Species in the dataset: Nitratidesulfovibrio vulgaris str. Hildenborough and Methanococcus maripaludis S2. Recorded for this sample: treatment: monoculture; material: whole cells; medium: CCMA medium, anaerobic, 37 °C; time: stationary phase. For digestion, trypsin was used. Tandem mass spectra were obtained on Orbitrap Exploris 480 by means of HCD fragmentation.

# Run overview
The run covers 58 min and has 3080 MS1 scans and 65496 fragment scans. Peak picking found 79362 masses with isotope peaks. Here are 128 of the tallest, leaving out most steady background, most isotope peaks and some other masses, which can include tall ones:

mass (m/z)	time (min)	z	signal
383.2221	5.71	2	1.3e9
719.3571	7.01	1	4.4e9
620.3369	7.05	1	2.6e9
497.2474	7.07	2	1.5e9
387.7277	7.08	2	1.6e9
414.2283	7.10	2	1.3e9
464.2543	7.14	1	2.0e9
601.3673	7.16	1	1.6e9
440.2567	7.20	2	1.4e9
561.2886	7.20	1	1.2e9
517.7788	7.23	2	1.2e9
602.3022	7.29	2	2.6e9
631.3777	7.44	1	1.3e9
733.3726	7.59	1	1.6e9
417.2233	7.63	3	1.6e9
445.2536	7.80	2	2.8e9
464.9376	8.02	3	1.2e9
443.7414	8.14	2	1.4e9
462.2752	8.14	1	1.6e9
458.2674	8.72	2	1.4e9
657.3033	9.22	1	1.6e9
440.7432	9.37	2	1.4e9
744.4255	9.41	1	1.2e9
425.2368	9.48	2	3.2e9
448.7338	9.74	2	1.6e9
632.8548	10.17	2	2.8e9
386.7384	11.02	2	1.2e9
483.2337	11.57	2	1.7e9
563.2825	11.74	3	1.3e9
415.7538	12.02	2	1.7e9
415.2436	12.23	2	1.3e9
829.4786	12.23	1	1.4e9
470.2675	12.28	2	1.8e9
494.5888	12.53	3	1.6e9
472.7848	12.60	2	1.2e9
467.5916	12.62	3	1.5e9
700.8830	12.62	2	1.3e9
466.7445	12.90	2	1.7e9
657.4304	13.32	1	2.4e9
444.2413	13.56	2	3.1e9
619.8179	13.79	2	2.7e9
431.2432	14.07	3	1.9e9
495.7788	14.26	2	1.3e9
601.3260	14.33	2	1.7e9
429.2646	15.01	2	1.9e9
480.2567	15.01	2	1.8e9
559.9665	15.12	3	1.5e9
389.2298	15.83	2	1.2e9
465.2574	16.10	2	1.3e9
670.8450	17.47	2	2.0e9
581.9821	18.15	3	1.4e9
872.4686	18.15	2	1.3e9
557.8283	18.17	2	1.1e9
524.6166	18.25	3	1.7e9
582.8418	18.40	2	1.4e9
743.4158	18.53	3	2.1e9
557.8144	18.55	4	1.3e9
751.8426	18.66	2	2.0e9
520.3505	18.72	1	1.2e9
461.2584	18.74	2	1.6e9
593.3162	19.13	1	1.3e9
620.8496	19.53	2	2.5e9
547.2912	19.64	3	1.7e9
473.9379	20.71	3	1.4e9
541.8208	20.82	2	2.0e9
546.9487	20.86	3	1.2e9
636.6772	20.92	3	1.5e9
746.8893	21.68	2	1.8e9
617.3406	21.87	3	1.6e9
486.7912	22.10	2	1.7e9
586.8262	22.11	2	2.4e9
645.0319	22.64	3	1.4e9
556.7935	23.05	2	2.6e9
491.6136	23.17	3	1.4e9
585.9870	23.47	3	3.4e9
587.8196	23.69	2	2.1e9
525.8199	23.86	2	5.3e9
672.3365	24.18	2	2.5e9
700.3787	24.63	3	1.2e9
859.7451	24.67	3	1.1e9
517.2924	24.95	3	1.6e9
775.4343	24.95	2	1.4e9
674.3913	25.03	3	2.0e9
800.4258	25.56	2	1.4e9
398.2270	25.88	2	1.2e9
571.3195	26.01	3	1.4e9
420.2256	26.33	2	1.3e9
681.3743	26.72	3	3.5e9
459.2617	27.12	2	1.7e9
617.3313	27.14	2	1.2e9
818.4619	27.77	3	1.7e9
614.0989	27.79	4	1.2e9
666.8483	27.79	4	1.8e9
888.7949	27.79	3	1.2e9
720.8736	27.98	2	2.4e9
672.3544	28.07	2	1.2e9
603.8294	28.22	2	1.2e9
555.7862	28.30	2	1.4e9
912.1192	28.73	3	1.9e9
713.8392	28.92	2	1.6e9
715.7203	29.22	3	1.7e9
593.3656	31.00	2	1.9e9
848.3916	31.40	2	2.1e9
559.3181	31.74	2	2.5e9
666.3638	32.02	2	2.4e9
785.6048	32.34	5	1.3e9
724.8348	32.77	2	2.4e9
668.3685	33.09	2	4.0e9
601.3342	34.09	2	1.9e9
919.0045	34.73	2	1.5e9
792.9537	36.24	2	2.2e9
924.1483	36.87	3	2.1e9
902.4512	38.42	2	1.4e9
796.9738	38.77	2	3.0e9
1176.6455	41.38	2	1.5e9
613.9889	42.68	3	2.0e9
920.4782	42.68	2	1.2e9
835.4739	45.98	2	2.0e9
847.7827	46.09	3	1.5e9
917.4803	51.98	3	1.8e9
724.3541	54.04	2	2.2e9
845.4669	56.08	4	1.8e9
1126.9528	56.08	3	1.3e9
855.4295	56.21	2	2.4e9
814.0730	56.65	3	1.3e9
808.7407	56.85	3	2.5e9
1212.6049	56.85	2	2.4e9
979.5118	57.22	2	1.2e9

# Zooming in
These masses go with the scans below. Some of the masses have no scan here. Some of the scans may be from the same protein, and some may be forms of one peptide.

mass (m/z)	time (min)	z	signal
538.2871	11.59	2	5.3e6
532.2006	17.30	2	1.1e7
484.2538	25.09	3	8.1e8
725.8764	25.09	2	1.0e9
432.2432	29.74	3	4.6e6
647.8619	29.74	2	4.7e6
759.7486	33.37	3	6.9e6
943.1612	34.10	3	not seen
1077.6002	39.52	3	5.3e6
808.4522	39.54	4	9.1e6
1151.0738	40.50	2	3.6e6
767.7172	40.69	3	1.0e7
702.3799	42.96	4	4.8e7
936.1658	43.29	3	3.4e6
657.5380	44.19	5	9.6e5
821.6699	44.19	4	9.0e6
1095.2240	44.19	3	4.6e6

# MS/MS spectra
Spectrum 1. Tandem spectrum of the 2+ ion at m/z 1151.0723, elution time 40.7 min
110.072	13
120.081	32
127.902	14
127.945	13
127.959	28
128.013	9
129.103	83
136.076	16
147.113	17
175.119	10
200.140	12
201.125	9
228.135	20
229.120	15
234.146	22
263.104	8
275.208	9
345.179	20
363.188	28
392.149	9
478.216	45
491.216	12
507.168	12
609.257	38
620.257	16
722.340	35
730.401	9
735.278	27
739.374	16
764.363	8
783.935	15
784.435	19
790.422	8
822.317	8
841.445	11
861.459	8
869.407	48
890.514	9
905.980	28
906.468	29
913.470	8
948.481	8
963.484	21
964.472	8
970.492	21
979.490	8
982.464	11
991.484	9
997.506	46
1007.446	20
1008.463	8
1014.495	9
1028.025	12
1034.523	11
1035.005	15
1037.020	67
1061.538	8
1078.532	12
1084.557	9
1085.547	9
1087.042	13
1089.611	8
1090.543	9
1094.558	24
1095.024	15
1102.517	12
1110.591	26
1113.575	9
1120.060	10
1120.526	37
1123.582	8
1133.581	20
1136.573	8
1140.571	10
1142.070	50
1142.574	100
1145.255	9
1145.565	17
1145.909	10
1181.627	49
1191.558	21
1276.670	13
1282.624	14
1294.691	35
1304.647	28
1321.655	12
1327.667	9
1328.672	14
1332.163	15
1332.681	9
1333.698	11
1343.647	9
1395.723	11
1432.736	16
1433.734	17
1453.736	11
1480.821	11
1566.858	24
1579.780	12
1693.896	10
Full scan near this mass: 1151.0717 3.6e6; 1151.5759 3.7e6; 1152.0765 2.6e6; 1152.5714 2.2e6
Interpreted peaks: y1 +K = 147.113, y2 +S = 234.146, y3 +E = 363.188, y4 +D = 478.216, y5 +M = 609.257, y6 +L = 722.340, y7 +F = 869.407, y8 +K = 997.506, y9 +L = 1110.591, y10 +A = 1181.627, y14 = 1566.858, y14²⁺ = 783.935, y15²⁺ +D = 841.445, y16²⁺ +E = 905.980, y17²⁺ +D = 963.484, y18²⁺ +F = 1037.020, b2 +LD = 229.120, b4 +FD = 491.216, b5 +E = 620.257, b6 +D = 735.278, b7 +S = 822.317, b9 +GK = 1007.446, b10 +I = 1120.526, b11 +A = 1191.558, b12 +L = 1304.647, b13 +K = 1432.736, y1-H2O = 129.103, y3-H2O = 345.179, y8-H2O = 979.490, y18-H2O²⁺ = 1028.025, b10-H2O = 1102.517, a2 = 201.125, precursor-H2O²⁺ = 1142.070, precursor-NH3²⁺ = 1142.574, DF internal = 263.104, FDE internal = 392.149, imm(F) = 120.081, y14²⁺+i = 784.435, b13+i = 1433.734
Match: LDFDEDSGKIALKFLMDESK
Confidence: 99%

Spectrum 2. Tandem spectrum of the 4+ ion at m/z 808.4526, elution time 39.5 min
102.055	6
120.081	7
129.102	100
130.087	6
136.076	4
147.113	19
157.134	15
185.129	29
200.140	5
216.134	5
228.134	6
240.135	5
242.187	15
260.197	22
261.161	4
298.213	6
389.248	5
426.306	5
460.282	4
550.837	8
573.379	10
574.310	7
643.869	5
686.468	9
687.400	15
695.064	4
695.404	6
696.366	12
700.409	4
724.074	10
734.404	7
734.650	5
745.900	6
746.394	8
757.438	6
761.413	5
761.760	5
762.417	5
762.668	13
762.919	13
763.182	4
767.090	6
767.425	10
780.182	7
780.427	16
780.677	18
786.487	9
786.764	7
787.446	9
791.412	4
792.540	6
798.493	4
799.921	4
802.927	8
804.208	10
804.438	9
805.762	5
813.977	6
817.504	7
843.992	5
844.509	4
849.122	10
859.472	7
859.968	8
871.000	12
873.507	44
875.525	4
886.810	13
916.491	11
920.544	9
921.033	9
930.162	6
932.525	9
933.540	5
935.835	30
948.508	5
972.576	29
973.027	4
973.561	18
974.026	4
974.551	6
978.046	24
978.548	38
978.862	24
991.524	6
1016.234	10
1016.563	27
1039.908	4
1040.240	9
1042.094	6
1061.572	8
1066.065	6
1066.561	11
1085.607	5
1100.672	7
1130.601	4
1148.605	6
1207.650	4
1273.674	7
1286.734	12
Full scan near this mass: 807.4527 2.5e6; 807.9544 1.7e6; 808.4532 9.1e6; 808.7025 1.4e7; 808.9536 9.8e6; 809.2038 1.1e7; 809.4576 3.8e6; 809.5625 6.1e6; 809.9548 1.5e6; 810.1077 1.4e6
Interpreted peaks: y1 +K = 147.113, y2 +I = 260.197, y4 +AE = 460.282, y5 +N = 574.310, y6 +L = 687.400, y7 +V = 786.487, y8 +S = 873.507, y9 +V = 972.576, y10 +K = 1100.672, y10²⁺ = 550.837, y12 +GE = 1286.734, y12²⁺ = 643.869, y13²⁺ +I = 700.409, y14²⁺ +N = 757.438, y15²⁺ +I = 813.977, y16²⁺ +N = 871.000, y17²⁺ +V = 920.544, y18²⁺ +D = 978.046, y19²⁺ +K = 1042.094, y19³⁺ = 695.064, y20²⁺ +S = 1085.607, y20³⁺ = 724.074, y21³⁺ +E = 767.090, y22²⁺ +D = 1207.650, y23³⁺ +M = 849.122, y24³⁺ +L = 886.810, y25³⁺ +F = 935.835, y27³⁺ +LK = 1016.234, y27⁴⁺ = 762.417, y28³⁺ +A = 1039.908, y28⁴⁺ = 780.182, b2 +IA = 185.129, b3 +L = 298.213, b4 +K = 426.306, b5 +F = 573.379, b6 +L = 686.468, b7 +M = 817.504, b8 +D = 932.525, b9 +E = 1061.572, b10 +S = 1148.605, b12²⁺ +KD = 696.366, b13²⁺ +V = 745.900, b14²⁺ +N = 802.927, b15²⁺ +I = 859.472, b16²⁺ +N = 916.491, b17²⁺ +I = 973.027, b19²⁺ +GE = 1066.065, b21³⁺ +KV = 786.764, y1-H2O = 129.102, y1-NH3 = 130.087, y2-H2O = 242.187, b10-H2O = 1130.601, a2 = 157.134, NI-CO internal = 200.140, SK internal = 216.134, NI internal = 228.134, FL internal = 261.161, imm(E) = 102.055, imm(F) = 120.081, y19³⁺+i = 695.404, y27⁴⁺+i = 762.668, y27⁴⁺+2i = 762.919, y21³⁺+i = 767.425, y28⁴⁺+i = 780.427, y28⁴⁺+2i = 780.677, b15²⁺+i = 859.968, y18²⁺+i = 978.548, y27³⁺+i = 1016.563, y28³⁺+i = 1040.240, b19²⁺+i = 1066.561
Match: IALKFLMDESKDVNINIGEKVSVLNAEIK
Confidence: 99%

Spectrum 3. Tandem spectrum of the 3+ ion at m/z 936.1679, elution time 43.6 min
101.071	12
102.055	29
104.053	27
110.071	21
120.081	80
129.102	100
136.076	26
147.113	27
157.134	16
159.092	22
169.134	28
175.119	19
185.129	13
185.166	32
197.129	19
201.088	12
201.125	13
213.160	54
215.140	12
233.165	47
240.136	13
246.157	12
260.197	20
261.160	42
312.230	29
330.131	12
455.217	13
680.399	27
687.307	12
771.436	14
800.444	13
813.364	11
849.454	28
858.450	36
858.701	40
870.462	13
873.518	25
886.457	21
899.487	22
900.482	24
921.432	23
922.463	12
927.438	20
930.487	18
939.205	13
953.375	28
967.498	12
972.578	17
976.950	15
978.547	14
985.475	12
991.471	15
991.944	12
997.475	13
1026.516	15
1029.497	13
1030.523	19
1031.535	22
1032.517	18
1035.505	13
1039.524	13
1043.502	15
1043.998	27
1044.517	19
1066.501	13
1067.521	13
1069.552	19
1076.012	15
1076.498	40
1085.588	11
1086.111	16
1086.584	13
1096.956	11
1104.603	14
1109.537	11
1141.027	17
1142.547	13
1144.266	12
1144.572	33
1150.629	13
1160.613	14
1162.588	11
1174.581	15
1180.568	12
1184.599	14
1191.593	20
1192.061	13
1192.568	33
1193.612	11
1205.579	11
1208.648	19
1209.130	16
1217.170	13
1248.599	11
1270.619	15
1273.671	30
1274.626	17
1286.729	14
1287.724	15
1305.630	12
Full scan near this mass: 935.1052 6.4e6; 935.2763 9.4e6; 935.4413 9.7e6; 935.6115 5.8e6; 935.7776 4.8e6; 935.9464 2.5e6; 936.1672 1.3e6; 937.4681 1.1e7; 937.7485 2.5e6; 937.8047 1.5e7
Interpreted peaks: y1 +K = 147.113, y2 +I = 260.197, y8 = 873.518, y9 +V = 972.578, y12 +GEK = 1286.729, y18²⁺ = 978.547, y20²⁺ +SK = 1086.111, y21²⁺ +E = 1150.629, y23²⁺ +MD = 1273.671, b2 +FL = 261.160, b17²⁺ = 967.498, y1-H2O = 129.102, b11-H2O = 1274.626, a2 = 233.165, precursor-NH3³⁺ = 930.487, imm(E) = 102.055, imm(M) = 104.053, imm(F) = 120.081, y12+i = 1287.724
Match: FLMDESKDVNIN[+0.9840]IGEKVSVLNAEIK
Confidence: 30%
Close rivals: FLMDESKDVN[+0.9840]INIGEKVSVLNAEIK 30%
These differ only in where the modification sits.

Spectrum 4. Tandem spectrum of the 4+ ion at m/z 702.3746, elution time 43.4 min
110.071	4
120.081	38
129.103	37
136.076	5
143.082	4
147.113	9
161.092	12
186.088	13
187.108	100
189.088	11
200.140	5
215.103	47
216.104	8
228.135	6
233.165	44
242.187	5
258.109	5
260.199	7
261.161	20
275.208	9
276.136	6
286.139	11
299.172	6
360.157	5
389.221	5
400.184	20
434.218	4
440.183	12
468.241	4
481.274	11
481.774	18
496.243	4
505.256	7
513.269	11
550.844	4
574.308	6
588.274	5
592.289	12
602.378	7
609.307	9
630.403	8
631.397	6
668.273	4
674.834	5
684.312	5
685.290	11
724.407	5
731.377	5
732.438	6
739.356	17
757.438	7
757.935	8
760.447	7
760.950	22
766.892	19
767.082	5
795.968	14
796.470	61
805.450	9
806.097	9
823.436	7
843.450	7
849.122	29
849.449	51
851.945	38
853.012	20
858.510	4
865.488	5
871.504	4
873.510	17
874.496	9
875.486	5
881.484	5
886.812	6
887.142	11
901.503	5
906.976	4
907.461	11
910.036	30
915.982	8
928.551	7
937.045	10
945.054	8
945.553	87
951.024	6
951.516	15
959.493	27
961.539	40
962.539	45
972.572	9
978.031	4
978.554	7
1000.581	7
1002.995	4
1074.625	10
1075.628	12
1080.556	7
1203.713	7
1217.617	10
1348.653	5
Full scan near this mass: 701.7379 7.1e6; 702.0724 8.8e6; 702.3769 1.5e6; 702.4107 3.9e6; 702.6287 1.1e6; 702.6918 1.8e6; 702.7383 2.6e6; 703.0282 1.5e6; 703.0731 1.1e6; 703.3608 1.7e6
Interpreted peaks: y1 +K = 147.113, y2 +I = 260.199, y8 = 873.510, y9 +V = 972.572, y10²⁺ +K = 550.844, y14²⁺ = 757.438, y16²⁺ +N[+0.9840]I = 871.504, y18²⁺ +DV = 978.554, y20³⁺ +SK = 724.407, y23³⁺ +MDE = 849.449, y24³⁺ +L = 887.142, b2 +FL = 261.161, y1-H2O = 129.103, y2-H2O = 242.187, y15-NH3²⁺ = 805.450, a2 = 233.165, imm(F) = 120.081, y14²⁺+i = 757.935
Match: FLMDESKDVN[+0.9840]INIGEKVSVLNAEIK
Confidence: 40%
Close rivals: FLMDESKDVNIN[+0.9840]IGEKVSVLNAEIK 25%; FLMDESKDVNINIGEKVSVLNAEIK at M+1 15%

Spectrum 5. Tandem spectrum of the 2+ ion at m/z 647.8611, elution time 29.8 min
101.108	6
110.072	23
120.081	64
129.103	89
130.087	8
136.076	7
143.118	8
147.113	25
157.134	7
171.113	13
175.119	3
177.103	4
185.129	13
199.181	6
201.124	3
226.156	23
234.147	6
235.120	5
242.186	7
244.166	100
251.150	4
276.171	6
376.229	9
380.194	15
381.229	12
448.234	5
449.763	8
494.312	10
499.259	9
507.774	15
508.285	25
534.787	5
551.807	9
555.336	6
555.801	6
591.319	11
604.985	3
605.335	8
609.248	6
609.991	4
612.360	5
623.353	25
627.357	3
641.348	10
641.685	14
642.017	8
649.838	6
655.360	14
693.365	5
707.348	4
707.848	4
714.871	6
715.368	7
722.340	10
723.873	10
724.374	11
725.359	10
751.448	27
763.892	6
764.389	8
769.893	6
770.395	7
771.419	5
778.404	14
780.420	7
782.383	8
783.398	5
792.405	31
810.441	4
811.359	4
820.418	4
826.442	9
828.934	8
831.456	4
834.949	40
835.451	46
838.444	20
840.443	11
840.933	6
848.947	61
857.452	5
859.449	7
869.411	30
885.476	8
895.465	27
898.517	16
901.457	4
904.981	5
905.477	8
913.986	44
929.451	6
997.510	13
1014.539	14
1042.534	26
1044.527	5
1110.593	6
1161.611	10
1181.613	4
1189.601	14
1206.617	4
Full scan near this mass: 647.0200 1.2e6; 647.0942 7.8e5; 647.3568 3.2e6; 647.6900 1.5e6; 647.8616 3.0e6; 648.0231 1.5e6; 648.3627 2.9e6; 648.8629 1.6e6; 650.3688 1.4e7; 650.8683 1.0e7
Compared with scan 1, this peptide measures about 1006.42 Da lighter. Recurring here: scan 1's y1, y2, y5, y6, y7, y8, y9 and y10.
Interpreted peaks: y1 +K = 147.113, y2 +S = 234.147, y5 +MDE = 609.248, y6 +L = 722.340, y7 +F = 869.411, y8 +K = 997.510, y8²⁺ = 499.259, y9 +L = 1110.593, y9²⁺ = 555.801, y10 +A = 1181.613, y10²⁺ = 591.319, b2 +IA = 185.129, y1-H2O = 129.103, y1-NH3 = 130.087, a2 = 157.134, imm(K) = 101.108, imm(F) = 120.081
Match: IALKFLMDESK
Confidence: 99%

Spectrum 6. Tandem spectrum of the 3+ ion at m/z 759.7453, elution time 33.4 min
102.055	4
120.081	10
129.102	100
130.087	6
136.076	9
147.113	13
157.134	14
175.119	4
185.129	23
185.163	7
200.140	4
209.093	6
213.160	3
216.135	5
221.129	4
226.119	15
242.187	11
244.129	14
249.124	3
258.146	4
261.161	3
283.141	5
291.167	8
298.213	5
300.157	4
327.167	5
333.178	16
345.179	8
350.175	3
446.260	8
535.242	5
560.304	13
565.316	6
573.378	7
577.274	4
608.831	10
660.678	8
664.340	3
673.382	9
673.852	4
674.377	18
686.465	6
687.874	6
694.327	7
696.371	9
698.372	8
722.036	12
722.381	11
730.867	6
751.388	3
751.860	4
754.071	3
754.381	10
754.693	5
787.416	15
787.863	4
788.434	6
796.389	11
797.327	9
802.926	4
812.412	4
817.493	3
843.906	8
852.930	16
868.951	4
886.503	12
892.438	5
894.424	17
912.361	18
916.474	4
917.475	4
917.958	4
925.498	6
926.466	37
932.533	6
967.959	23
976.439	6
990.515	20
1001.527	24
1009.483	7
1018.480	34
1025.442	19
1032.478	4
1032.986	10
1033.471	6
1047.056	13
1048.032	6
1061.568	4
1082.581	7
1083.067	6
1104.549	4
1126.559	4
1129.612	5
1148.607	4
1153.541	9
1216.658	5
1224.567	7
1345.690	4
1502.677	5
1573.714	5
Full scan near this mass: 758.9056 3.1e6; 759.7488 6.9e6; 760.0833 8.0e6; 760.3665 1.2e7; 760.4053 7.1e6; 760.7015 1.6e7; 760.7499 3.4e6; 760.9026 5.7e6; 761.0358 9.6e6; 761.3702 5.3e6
Compared with scan 2, this peptide measures about 953.57 Da lighter. Recurring here: that scan's b7, b8, b9, b10, b12²⁺, b14²⁺, b16²⁺ and y1. Moved by the same mass, divided by the ion's charge: that scan's y19²⁺ to 565.316 (y10²⁺ here), y20²⁺ to 608.831 (y11²⁺ here), y22²⁺ to 730.867 (y13²⁺ here), y27³⁺ to 698.372 (y18³⁺ here).
Interpreted peaks: y1 +K = 147.113, y3 +GE = 333.178, y4 +I = 446.260, y5 +N = 560.304, y6 +I = 673.382, y8 +VN = 886.503, y9 +D = 1001.527, y10 +K = 1129.612, y10²⁺ = 565.316, y11 +S = 1216.658, y11²⁺ = 608.831, y12 +E = 1345.690, y13²⁺ +D = 730.867, y14²⁺ +M = 796.389, y15²⁺ +L = 852.930, y16²⁺ +F = 926.466, y17²⁺ +K = 990.515, y17³⁺ = 660.678, y18²⁺ +L = 1047.056, y18³⁺ = 698.372, y19²⁺ +A = 1082.581, b2 +IA = 185.129, b3 +L = 298.213, b5 +KF = 573.378, b6 +L = 686.465, b7 +M = 817.493, b8 +D = 932.533, b9 +E = 1061.568, b10 +S = 1148.607, b12²⁺ +KD = 696.371, b14²⁺ +VN = 802.926, b16²⁺ +IN = 916.474, y1-H2O = 129.102, y1-NH3 = 130.087, y2-H2O = 258.146, y12-H2O²⁺ = 664.340, y14-NH3²⁺ = 787.863, y16-NH3²⁺ = 917.958, a2 = 157.134, precursor-NH3³⁺ = 754.071, SK internal = 216.135, LK internal = 242.187, FL internal = 261.161, IGE internal = 300.157, imm(E) = 102.055, imm(F) = 120.081
Match: IALKFLMDESKDVNINIGEK
Confidence: 99%
Probable second peptide in the scan: DKTFTIADYAKLDFDEDSGK, 3+, precursor 760.36. Ions: b2 = 244.129, y3 = 291.167, b3 = 345.179, y5 = 535.242, b8 = 892.438, y8 = 912.361, y9 = 1025.442, y10 = 1153.541, y13 = 1502.677, y14 = 1573.714

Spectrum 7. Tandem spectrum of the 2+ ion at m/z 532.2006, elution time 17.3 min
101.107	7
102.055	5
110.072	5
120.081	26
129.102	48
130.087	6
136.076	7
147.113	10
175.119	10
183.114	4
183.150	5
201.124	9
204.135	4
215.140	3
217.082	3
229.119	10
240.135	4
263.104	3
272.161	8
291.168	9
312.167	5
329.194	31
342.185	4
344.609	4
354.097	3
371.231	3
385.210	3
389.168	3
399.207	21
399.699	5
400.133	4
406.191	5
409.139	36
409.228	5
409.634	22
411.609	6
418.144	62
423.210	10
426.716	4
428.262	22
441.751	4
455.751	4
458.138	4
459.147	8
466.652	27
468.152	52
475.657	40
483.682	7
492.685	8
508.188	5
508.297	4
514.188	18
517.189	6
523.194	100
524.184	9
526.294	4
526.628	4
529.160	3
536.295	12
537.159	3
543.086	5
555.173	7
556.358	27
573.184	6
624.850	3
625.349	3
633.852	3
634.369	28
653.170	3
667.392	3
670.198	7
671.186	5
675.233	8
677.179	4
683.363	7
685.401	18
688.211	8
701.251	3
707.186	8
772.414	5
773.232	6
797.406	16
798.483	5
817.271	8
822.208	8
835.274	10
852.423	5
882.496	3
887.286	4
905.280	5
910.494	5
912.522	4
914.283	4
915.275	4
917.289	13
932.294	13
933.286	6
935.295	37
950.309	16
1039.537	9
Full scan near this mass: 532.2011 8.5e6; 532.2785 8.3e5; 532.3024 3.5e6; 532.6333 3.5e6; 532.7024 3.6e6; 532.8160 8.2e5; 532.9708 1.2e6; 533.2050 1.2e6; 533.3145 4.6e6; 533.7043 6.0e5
Compared with scan 1, the neutral mass is about 1237.74 Da lighter. Shared peaks include that scan's b2 and y1. Shifted by that mass, divided by the ion's charge: scan 1's y17²⁺ to 344.609 (y6²⁺ here), y18²⁺ to 418.144 (y7²⁺ here).
Interpreted peaks: y1 +K = 147.113, y2 +G = 204.135, y3 +S = 291.168, y4 +D = 406.191, y5 +E[+37.9469] = 573.184, y6 +D = 688.211, y6²⁺ = 344.609, y7 +F = 835.274, y7²⁺ = 418.144, y8 +D = 950.309, y8²⁺ = 475.657, b2 +LD = 229.119, b6 = 773.232, b8 +SG = 917.289, y1-H2O = 129.102, y1-NH3 = 130.087, y4-NH3 = 389.168, y5-H2O = 555.173, y6-H2O = 670.198, y6-NH3 = 671.186, y7-H2O = 817.271, y7-H2O²⁺ = 409.139, y7-NH3²⁺ = 409.634, y8-H2O = 932.294, y8-NH3 = 933.286, y8-H2O²⁺ = 466.652, a2 = 201.124, precursor-H2O²⁺ = 523.194, DF internal = 263.104, imm(K) = 101.107, imm(F) = 120.081
Match: LDFDEDSGK, carrying a calcium ion in place of two protons (+37.947 Da) at an undetermined site
Confidence: 90%

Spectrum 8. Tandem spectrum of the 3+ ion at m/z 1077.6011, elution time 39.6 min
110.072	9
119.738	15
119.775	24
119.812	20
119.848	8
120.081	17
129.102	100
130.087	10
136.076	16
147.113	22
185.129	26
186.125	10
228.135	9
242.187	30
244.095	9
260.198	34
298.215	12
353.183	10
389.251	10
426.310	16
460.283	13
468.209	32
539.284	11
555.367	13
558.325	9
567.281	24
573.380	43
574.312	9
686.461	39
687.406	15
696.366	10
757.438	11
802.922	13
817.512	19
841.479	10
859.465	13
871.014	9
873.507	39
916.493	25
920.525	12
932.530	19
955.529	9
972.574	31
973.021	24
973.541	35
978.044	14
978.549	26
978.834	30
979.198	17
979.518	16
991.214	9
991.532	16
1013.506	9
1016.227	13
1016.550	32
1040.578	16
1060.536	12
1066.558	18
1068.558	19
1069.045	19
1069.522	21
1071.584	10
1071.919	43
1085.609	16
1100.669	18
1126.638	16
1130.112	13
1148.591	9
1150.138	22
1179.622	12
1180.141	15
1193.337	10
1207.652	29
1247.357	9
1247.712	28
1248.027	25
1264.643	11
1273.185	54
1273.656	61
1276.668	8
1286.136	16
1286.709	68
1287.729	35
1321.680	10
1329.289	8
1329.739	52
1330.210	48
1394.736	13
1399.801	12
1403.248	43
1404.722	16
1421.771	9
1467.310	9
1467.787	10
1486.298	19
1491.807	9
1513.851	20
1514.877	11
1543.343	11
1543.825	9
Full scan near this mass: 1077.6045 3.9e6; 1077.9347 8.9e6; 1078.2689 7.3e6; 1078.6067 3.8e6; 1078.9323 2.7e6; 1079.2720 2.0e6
Same neutral mass as scan 2, in a different charge state and at about the same time. Recurring here: that scan's y10, y12, y14²⁺, y17²⁺, y18²⁺, y20²⁺, y22²⁺ and y27³⁺.
Interpreted peaks: y1 +K = 147.113, y2 +I = 260.198, y4 +AE = 460.283, y5 +N = 574.312, y6 +L = 687.406, y8 +SV = 873.507, y9 +V = 972.574, y10 +K = 1100.669, y12 +GE = 1286.709, y13 +I = 1399.801, y14 +N = 1513.851, y14²⁺ = 757.438, y17²⁺ +VNI = 920.525, y18²⁺ +D = 978.044, y20²⁺ +SK = 1085.609, y21²⁺ +E = 1150.138, y22²⁺ +D = 1207.652, y23²⁺ +M = 1273.185, y25²⁺ +FL = 1403.248, y26²⁺ +K = 1467.310, y27³⁺ +L = 1016.227, b2 +IA = 185.129, b3 +L = 298.215, b4 +K = 426.310, b5 +F = 573.380, b6 +L = 686.461, b7 +M = 817.512, b8 +D = 932.530, b10 +ES = 1148.591, b12²⁺ +KD = 696.366, b14²⁺ +VN = 802.922, b15²⁺ +I = 859.465, b16²⁺ +N = 916.493, b17²⁺ +I = 973.021, b20²⁺ +GEK = 1130.112, b21²⁺ +V = 1179.622, b26²⁺ = 1421.771, b27²⁺ +E = 1486.298, y1-H2O = 129.102, y1-NH3 = 130.087, y2-H2O = 242.187, y9-NH3 = 955.529, y23-NH3²⁺ = 1264.643, y25-NH3²⁺ = 1394.736, b5-H2O = 555.367, precursor-H2O³⁺ = 1071.584, precursor-NH3³⁺ = 1071.919, NI internal = 228.135, imm(F) = 120.081, y18²⁺+i = 978.549
Match: IALKFLMDESKDVNINIGEKVSVLNAEIK
Confidence: 99%

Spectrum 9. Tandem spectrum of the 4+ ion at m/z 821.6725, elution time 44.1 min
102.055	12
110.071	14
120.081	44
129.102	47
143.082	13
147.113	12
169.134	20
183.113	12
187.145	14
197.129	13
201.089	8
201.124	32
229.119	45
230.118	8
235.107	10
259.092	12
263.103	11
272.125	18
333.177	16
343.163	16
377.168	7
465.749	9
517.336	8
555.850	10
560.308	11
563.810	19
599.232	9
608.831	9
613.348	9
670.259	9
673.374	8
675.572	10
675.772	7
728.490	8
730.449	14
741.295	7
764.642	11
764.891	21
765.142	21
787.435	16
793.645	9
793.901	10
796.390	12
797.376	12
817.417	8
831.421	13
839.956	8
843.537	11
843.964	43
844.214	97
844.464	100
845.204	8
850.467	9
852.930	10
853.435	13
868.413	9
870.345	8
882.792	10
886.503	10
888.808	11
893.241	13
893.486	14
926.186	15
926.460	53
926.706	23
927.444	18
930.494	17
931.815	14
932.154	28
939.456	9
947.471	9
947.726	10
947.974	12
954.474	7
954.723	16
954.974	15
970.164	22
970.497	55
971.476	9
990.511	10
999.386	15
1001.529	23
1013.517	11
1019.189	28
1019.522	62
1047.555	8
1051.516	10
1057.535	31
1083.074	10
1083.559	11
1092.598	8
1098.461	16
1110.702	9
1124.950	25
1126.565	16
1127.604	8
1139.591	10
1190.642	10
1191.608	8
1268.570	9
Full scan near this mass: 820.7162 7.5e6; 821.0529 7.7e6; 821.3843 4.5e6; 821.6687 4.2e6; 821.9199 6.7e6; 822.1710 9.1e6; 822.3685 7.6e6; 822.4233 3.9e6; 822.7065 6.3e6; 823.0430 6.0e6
Against scan 6, this peptide measures about 1006.45 Da heavier. Recurring here: that scan's y5, y8, y9, y11²⁺, y14²⁺, y15²⁺, y16²⁺ and y17²⁺.
Interpreted peaks: y1 +K = 147.113, y3 +GE = 333.177, y5 +NI = 560.308, y7 +NI = 787.435, y8 +V = 886.503, y9 +D = 1001.529, y11²⁺ +SK = 608.831, y14²⁺ +MDE = 796.390, y15²⁺ +L = 852.930, y16²⁺ +F = 926.460, y17²⁺ +K = 990.511, y23³⁺ = 850.467, y24³⁺ +D = 888.808, y25³⁺ +E = 931.815, y26³⁺ +D = 970.164, y27³⁺ +F = 1019.189, y27⁴⁺ = 764.642, y28³⁺ +D = 1057.535, b2 +LD = 229.119, y1-H2O = 129.102, a2 = 201.124, precursor-NH3⁴⁺ = 817.417, imm(E) = 102.055, imm(F) = 120.081, y27⁴⁺+i = 764.891, y27⁴⁺+2i = 765.142, y15²⁺+i = 853.435, y25³⁺+i = 932.154, y26³⁺+i = 970.497, y27³⁺+i = 1019.522
Match: LDFDEDSGKIALKFLMDESKDVNINIGEK
Confidence: 99%

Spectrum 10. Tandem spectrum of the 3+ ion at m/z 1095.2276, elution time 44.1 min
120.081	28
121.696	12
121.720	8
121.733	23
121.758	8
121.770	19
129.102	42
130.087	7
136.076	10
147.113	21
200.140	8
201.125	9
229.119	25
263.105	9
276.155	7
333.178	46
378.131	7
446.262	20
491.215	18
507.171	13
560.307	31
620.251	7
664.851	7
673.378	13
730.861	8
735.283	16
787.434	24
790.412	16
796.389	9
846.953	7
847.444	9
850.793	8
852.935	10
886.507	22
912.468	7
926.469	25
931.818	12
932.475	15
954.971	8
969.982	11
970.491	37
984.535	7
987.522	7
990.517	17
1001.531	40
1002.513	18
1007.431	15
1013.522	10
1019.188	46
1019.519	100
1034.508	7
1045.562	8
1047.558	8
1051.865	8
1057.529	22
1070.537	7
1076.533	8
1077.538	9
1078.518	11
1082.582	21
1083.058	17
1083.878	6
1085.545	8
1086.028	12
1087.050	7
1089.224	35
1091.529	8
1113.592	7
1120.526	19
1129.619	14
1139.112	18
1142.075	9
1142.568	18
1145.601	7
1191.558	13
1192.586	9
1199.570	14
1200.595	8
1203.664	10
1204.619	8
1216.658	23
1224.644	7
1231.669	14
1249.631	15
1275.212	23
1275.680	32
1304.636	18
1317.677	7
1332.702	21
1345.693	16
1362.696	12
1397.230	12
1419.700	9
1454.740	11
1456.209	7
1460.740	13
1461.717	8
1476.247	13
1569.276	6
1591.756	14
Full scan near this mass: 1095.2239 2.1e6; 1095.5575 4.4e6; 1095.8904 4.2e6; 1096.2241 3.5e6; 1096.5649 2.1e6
Same neutral mass as scan 9, at another charge and at about the same time. Shared peaks include scan 9's y8, y9, y14²⁺, y15²⁺, y16²⁺, y17²⁺, y27³⁺ and y28³⁺.
Interpreted peaks: y1 +K = 147.113, y2 +E = 276.155, y3 +G = 333.178, y4 +I = 446.262, y5 +N = 560.307, y6 +I = 673.378, y7 +N = 787.434, y8 +V = 886.507, y9 +D = 1001.531, y10 +K = 1129.619, y11 +S = 1216.658, y12 +E = 1345.693, y13 +D = 1460.740, y13²⁺ = 730.861, y14 +M = 1591.756, y14²⁺ = 796.389, y15²⁺ +L = 852.935, y16²⁺ +F = 926.469, y17²⁺ +K = 990.517, y19²⁺ +AL = 1082.582, y20²⁺ +I = 1139.112, y22²⁺ +GK = 1231.669, y24²⁺ +DS = 1332.702, y25²⁺ +E = 1397.230, y26²⁺ +D = 1454.740, y27³⁺ +F = 1019.188, y28³⁺ +D = 1057.529, b2 +LD = 229.119, b4 +FD = 491.215, b5 +E = 620.251, b6 +D = 735.283, b9 +SGK = 1007.431, b10 +I = 1120.526, b11 +A = 1191.558, b12 +L = 1304.636, b14²⁺ +KF = 790.412, b15²⁺ +L = 846.953, b16²⁺ +M = 912.468, b17²⁺ +D = 969.982, b18²⁺ +E = 1034.508, b20²⁺ +SK = 1142.075, b21²⁺ +D = 1199.570, b24²⁺ +VNI = 1362.696, b25²⁺ +N = 1419.700, b26²⁺ +I = 1476.247, b28²⁺ +GE = 1569.276, y1-H2O = 129.102, y1-NH3 = 130.087, y12-NH3²⁺ = 664.851, a2 = 201.125, precursor-H2O³⁺ = 1089.224, DF internal = 263.105, DFD internal = 378.131, DFDE internal = 507.171, imm(F) = 120.081, y27³⁺+i = 1019.519, b20²⁺+i = 1142.568
Match: LDFDEDSGKIALKFLMDESKDVNINIGEK
Confidence: 99%

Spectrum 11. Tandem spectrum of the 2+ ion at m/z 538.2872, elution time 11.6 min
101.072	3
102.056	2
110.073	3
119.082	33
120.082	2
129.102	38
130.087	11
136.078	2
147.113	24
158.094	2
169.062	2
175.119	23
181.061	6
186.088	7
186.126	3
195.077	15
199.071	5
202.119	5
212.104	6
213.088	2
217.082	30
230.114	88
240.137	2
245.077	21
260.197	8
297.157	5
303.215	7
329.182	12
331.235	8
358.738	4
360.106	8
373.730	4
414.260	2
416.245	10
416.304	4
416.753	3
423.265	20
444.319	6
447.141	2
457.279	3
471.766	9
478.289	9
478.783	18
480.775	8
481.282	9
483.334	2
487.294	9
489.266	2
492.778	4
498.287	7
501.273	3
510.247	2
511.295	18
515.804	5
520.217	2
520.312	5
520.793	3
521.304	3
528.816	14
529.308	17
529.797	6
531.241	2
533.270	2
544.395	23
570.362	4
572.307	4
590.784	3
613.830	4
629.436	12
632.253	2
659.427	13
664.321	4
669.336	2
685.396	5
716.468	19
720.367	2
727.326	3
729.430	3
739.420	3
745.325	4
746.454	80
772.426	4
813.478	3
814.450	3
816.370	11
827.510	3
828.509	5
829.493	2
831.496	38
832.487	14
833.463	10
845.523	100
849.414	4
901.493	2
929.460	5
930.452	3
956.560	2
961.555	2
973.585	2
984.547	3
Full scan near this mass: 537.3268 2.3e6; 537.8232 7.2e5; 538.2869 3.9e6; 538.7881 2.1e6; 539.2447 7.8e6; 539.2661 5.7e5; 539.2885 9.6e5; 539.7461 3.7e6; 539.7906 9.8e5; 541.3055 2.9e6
Interpreted peaks: y1 +K = 147.113, y2 +L = 260.197, y3 +A = 331.235, y4 +I = 444.319, y6 +GK = 629.436, y7 +S = 716.468, y7²⁺ = 358.738, y8 +D = 831.496, y9²⁺ +E = 480.775, b2 +DE = 245.077, b3 +D = 360.106, b4 +S = 447.141, b6 +GK = 632.253, b8 +IA = 816.370, b9 +L = 929.460, y1-H2O = 129.102, y1-NH3 = 130.087, y8-H2O = 813.478, y9-H2O²⁺ = 471.766, b7-H2O = 727.326, a2 = 217.082, imm(E) = 102.056
Match: DEDSGKIALK
Confidence: 99%

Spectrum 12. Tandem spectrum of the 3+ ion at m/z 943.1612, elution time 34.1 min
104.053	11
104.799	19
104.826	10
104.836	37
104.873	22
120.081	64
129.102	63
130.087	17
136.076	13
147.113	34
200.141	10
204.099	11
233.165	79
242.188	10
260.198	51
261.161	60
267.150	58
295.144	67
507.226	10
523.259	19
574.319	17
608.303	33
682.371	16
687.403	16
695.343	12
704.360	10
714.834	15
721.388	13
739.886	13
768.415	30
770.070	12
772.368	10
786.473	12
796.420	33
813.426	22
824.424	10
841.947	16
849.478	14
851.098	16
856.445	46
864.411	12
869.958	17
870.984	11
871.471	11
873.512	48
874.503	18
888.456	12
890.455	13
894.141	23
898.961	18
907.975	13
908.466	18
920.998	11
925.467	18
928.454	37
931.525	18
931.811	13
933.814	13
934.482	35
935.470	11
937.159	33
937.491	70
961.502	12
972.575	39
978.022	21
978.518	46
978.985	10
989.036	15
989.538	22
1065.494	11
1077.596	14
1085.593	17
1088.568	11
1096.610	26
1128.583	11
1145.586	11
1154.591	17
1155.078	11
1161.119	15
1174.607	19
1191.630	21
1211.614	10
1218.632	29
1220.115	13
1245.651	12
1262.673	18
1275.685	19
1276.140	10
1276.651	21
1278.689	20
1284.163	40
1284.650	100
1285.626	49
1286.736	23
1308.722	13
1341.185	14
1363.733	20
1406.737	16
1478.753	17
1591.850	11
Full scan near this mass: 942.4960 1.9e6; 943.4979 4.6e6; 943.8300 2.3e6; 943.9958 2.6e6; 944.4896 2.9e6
Interpreted peaks: no ion series assigned
Match: none found

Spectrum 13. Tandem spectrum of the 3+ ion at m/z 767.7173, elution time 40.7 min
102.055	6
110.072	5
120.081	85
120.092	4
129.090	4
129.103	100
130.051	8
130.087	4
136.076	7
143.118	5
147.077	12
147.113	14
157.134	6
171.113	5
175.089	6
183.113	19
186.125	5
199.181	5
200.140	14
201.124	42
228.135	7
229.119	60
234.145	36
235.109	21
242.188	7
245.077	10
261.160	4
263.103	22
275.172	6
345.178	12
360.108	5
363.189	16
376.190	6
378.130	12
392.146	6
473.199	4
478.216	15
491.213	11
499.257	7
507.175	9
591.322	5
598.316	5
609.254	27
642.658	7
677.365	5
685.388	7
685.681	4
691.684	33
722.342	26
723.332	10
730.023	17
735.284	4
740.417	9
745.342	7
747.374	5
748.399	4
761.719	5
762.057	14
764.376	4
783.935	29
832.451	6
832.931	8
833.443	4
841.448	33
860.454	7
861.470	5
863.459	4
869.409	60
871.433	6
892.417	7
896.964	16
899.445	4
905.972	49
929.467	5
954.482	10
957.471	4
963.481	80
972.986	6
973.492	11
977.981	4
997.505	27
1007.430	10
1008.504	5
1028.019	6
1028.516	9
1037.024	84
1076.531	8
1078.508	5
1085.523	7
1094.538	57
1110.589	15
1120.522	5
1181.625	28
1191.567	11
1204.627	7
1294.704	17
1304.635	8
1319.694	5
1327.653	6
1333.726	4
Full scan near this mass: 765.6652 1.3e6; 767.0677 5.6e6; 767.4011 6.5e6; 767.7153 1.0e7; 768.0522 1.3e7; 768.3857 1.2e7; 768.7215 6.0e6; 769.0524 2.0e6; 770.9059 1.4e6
Same neutral mass as scan 1, in a different charge state and at about the same time. Shared peaks include scan 1's y8, y9, y10, y14²⁺, y15²⁺, y16²⁺, y17²⁺ and y18²⁺.
Interpreted peaks: y1 +K = 147.113, y2 +S = 234.145, y3 +E = 363.189, y4 +D = 478.216, y5 +M = 609.254, y6 +L = 722.342, y7 +F = 869.409, y8 +K = 997.505, y8²⁺ = 499.257, y9 +L = 1110.589, y10 +A = 1181.625, y10²⁺ = 591.322, y11 +I = 1294.704, y13²⁺ +GK = 740.417, y14²⁺ +S = 783.935, y15²⁺ +D = 841.448, y16²⁺ +E = 905.972, y17²⁺ +D = 963.481, y17³⁺ = 642.658, y18²⁺ +F = 1037.024, y18³⁺ = 691.684, y19²⁺ +D = 1094.538, y19³⁺ = 730.023, b2 +LD = 229.119, b3 +F = 376.190, b4 +D = 491.213, b6 +ED = 735.284, b9 +SGK = 1007.430, b10 +I = 1120.522, b11 +A = 1191.567, b12 +L = 1304.635, y1-H2O = 129.103, y1-NH3 = 130.087, y3-H2O = 345.178, y15-H2O²⁺ = 832.451, y15-NH3²⁺ = 832.931, y16-H2O²⁺ = 896.964, y17-H2O²⁺ = 954.482, y18-H2O²⁺ = 1028.019, y19-H2O²⁺ = 1085.523, b4-H2O = 473.199, a2 = 201.124, precursor-H2O³⁺ = 761.719, GK internal = 186.125, DF-CO internal = 235.109, KI internal = 242.188, DE internal = 245.077, FL internal = 261.160, DF internal = 263.103, DED internal = 360.108, DFD internal = 378.130, FDE internal = 392.146, DFDE internal = 507.175, imm(E) = 102.055, imm(F) = 120.081, precursor-H2O³⁺+i = 762.057, y18-H2O²⁺+i = 1028.516
Match: LDFDEDSGKIALKFLMDESK
Confidence: 99%

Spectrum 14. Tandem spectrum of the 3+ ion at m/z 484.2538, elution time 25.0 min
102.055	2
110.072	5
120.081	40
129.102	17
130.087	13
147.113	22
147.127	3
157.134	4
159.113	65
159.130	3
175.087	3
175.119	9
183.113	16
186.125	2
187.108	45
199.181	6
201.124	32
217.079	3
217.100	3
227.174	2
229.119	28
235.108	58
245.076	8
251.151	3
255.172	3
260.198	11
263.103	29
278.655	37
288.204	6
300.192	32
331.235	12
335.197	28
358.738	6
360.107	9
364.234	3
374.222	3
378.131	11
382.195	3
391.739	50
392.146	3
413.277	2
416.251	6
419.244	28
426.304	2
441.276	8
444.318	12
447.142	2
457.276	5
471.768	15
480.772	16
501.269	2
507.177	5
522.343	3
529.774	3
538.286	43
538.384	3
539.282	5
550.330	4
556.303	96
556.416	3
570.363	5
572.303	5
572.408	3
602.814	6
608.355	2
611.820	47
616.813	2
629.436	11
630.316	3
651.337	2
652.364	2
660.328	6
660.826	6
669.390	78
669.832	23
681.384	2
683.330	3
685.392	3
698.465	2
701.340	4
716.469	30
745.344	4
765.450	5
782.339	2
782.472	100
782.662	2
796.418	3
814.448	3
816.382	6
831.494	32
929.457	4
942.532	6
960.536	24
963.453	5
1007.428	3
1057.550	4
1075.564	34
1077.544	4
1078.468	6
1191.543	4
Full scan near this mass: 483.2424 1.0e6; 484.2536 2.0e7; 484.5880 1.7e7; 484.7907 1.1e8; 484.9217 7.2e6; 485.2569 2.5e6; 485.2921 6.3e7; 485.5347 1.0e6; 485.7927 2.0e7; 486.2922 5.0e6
Against scan 11, the neutral mass is about 375.18 Da heavier. Shared peaks include scan 11's y2, y3, y4, y6, y7, y7²⁺, y8 and y9²⁺. Moved by the same mass: scan 11's b6 to 1007.428 (b9 here), b8 to 1191.543 (b11 here).
Interpreted peaks: y1 +K = 147.113, y2 +L = 260.198, y3 +A = 331.235, y4 +I = 444.318, y5 +K = 572.408, y6 +G = 629.436, y7 +S = 716.469, y7²⁺ = 358.738, y8 +D = 831.494, y8²⁺ = 416.251, y9 +E = 960.536, y9²⁺ = 480.772, y10 +D = 1075.564, y10²⁺ = 538.286, y11²⁺ +F = 611.820, b2 +LD = 229.119, b9 = 1007.428, b11 +IA = 1191.543, y1-H2O = 129.102, y1-NH3 = 130.087, y9-H2O = 942.532, y9-H2O²⁺ = 471.768, y10-H2O = 1057.550, y10-NH3²⁺ = 529.774, y11-H2O²⁺ = 602.814, y12-H2O²⁺ = 660.328, y12-NH3²⁺ = 660.826, a2 = 201.124, DED internal = 360.107, DFD internal = 378.131, FDE internal = 392.146, imm(E) = 102.055, imm(F) = 120.081
Match: LDFDEDSGKIALK
Confidence: 99%
Probable second peptide in the scan: SVLLHMLR, 2+, precursor 484.79. Ions: y1 = 175.119, b2 = 187.108, y2 = 288.204, b3 = 300.192, b4 = 413.277, y3 = 419.244, y4 = 556.303, y5 = 669.390, y6 = 782.472

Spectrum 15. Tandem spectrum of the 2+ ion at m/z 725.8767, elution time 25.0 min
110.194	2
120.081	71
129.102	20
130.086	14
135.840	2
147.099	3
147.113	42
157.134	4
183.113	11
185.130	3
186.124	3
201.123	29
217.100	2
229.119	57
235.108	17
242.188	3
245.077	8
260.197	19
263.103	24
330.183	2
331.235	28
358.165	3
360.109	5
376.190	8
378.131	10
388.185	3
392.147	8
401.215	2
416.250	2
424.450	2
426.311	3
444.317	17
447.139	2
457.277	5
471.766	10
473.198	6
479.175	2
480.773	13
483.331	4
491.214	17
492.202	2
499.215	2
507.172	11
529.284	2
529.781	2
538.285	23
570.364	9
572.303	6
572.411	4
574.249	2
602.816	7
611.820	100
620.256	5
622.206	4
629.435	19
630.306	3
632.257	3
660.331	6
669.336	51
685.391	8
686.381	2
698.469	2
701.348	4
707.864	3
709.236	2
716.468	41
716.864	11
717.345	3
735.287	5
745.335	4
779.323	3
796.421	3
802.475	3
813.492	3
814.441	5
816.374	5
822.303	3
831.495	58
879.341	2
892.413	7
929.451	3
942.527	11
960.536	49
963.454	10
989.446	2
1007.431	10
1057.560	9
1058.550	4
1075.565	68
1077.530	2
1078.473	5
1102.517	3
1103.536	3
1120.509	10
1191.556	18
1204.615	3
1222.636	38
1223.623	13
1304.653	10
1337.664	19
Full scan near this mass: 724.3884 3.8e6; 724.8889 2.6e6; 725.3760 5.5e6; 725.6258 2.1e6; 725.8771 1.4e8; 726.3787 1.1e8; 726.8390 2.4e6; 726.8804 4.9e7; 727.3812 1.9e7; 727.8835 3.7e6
The same neutral mass as scan 14, in a different charge state and at about the same time. Recurring here: scan 14's y7, y8, y8²⁺, y9, y9²⁺, y10, y10²⁺ and y11²⁺.
Interpreted peaks: y1 +K = 147.113, y2 +L = 260.197, y3 +A = 331.235, y4 +I = 444.317, y5 +K = 572.411, y6 +G = 629.435, y7 +S = 716.468, y8 +D = 831.495, y8²⁺ = 416.250, y9 +E = 960.536, y9²⁺ = 480.773, y10 +D = 1075.565, y10²⁺ = 538.285, y11 +F = 1222.636, y11²⁺ = 611.820, y12 +D = 1337.664, y12²⁺ = 669.336, b2 +LD = 229.119, b3 +F = 376.190, b4 +D = 491.214, b5 +E = 620.256, b6 +D = 735.287, b8 +SG = 879.341, b9 +K = 1007.431, b10 +I = 1120.509, b11 +A = 1191.556, b12 +L = 1304.653, y1-H2O = 129.102, y1-NH3 = 130.086, y2-H2O = 242.188, y4-H2O = 426.311, y8-H2O = 813.492, y9-H2O = 942.527, y9-H2O²⁺ = 471.766, y10-H2O = 1057.560, y10-NH3 = 1058.550, y10-H2O²⁺ = 529.284, y11-H2O = 1204.615, y11-H2O²⁺ = 602.816, y12-H2O²⁺ = 660.331, b4-H2O = 473.198, b10-H2O = 1102.517, a2 = 201.123, precursor-H2O²⁺ = 716.864, IA-CO internal = 157.134, IA internal = 185.130, GK internal = 186.124, DF-CO internal = 235.108, DE internal = 245.077, DF internal = 263.103, DFD internal = 378.131, DSGK internal = 388.185, FDE internal = 392.147, DEDS internal = 447.139, DFDE internal = 507.172, imm(F) = 120.081, y10-H2O²⁺+i = 529.781
Match: LDFDEDSGKIALK
Confidence: 99%

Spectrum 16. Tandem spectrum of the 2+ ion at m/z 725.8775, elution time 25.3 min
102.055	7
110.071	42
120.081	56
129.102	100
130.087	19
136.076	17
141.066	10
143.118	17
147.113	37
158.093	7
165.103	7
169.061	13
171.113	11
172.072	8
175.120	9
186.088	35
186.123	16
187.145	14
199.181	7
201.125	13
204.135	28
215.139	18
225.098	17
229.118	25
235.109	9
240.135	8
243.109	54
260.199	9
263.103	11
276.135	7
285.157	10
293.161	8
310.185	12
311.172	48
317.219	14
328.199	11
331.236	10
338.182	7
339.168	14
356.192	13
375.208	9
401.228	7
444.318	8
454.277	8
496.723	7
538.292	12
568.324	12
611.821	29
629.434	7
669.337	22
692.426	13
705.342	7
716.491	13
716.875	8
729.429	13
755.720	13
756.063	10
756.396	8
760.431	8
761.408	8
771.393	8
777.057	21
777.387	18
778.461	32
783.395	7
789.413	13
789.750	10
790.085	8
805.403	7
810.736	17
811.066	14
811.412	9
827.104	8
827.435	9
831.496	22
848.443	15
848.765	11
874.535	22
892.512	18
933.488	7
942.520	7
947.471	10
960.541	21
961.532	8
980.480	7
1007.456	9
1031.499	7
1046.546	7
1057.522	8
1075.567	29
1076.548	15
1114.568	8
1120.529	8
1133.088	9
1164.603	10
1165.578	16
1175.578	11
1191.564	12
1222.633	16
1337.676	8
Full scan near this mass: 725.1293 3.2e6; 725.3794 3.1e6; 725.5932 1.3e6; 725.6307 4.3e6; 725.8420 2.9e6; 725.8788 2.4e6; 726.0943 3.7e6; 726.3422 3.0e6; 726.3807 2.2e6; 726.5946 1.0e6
The same neutral mass as scan 14, in a different charge state and at about the same time. The peaks in common include that scan's y3, y4, y6, y8, y9, y10, y10²⁺ and y11²⁺.
Interpreted peaks: y1 +K = 147.113, y2 +L = 260.199, y3 +A = 331.236, y4 +I = 444.318, y6 +GK = 629.434, y8 +DS = 831.496, y9 +E = 960.541, y10 +D = 1075.567, y10²⁺ = 538.292, y11 +F = 1222.633, y11²⁺ = 611.821, y12 +D = 1337.676, y12²⁺ = 669.337, b2 +LD = 229.118, b10 = 1120.529, b11 +A = 1191.564, y1-H2O = 129.102, y1-NH3 = 130.087, y9-H2O = 942.520, a2 = 201.125, precursor-H2O²⁺ = 716.875, imm(E) = 102.055, imm(F) = 120.081
Match: LDFDEDSGKIALK
Confidence: 99%
Probable second peptide in the scan: ANGLITPFRPM[+15.9949]SMEATSGKNPINHIGK, 4+, precursor 725.13. Ions: b2 = 186.088, y2 = 204.135, b3 = 243.109, y3 = 317.219, b4 = 356.192, y4 = 454.277, y5 = 568.324, y7 = 778.461

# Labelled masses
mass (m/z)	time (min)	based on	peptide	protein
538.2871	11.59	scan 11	DEDSGKIALK	slp
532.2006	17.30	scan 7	LDFDEDSGK with a calcium ion in place of two protons (+37.947 Da) (unlocalised)	slp
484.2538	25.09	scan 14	LDFDEDSGKIALK	slp
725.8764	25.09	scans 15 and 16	LDFDEDSGKIALK	slp
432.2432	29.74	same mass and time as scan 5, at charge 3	IALKFLMDESK	slp
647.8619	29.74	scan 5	IALKFLMDESK	slp
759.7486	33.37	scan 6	IALKFLMDESKDVNINIGEK	slp
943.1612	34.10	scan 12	unassigned	-
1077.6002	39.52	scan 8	IALKFLMDESKDVNINIGEKVSVLNAEIK	slp
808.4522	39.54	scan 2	IALKFLMDESKDVNINIGEKVSVLNAEIK	slp
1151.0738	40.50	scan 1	LDFDEDSGKIALKFLMDESK	slp
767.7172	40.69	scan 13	LDFDEDSGKIALKFLMDESK	slp
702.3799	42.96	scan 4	FLMDESKDVN[+0.9840]INIGEKVSVLNAEIK (only a guess)	slp, if the peptide is right
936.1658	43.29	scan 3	FLMDESKDVNIN[+0.9840]IGEKVSVLNAEIK (only a guess)	slp, if the peptide is right
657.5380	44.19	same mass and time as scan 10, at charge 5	LDFDEDSGKIALKFLMDESKDVNINIGEK	slp
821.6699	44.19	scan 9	LDFDEDSGKIALKFLMDESKDVNINIGEK	slp
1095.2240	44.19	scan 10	LDFDEDSGKIALKFLMDESKDVNINIGEK	slp

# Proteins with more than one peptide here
- Scans 1, 2, 5, 6, 7, 8, 9, 10, 11, 13, 14, 15 and 16: 8 peptides of S-layer protein (slp, Q6M088). These scans cover residues 439-476 of its 575 residues. Scans 3 and 4 may belong here too.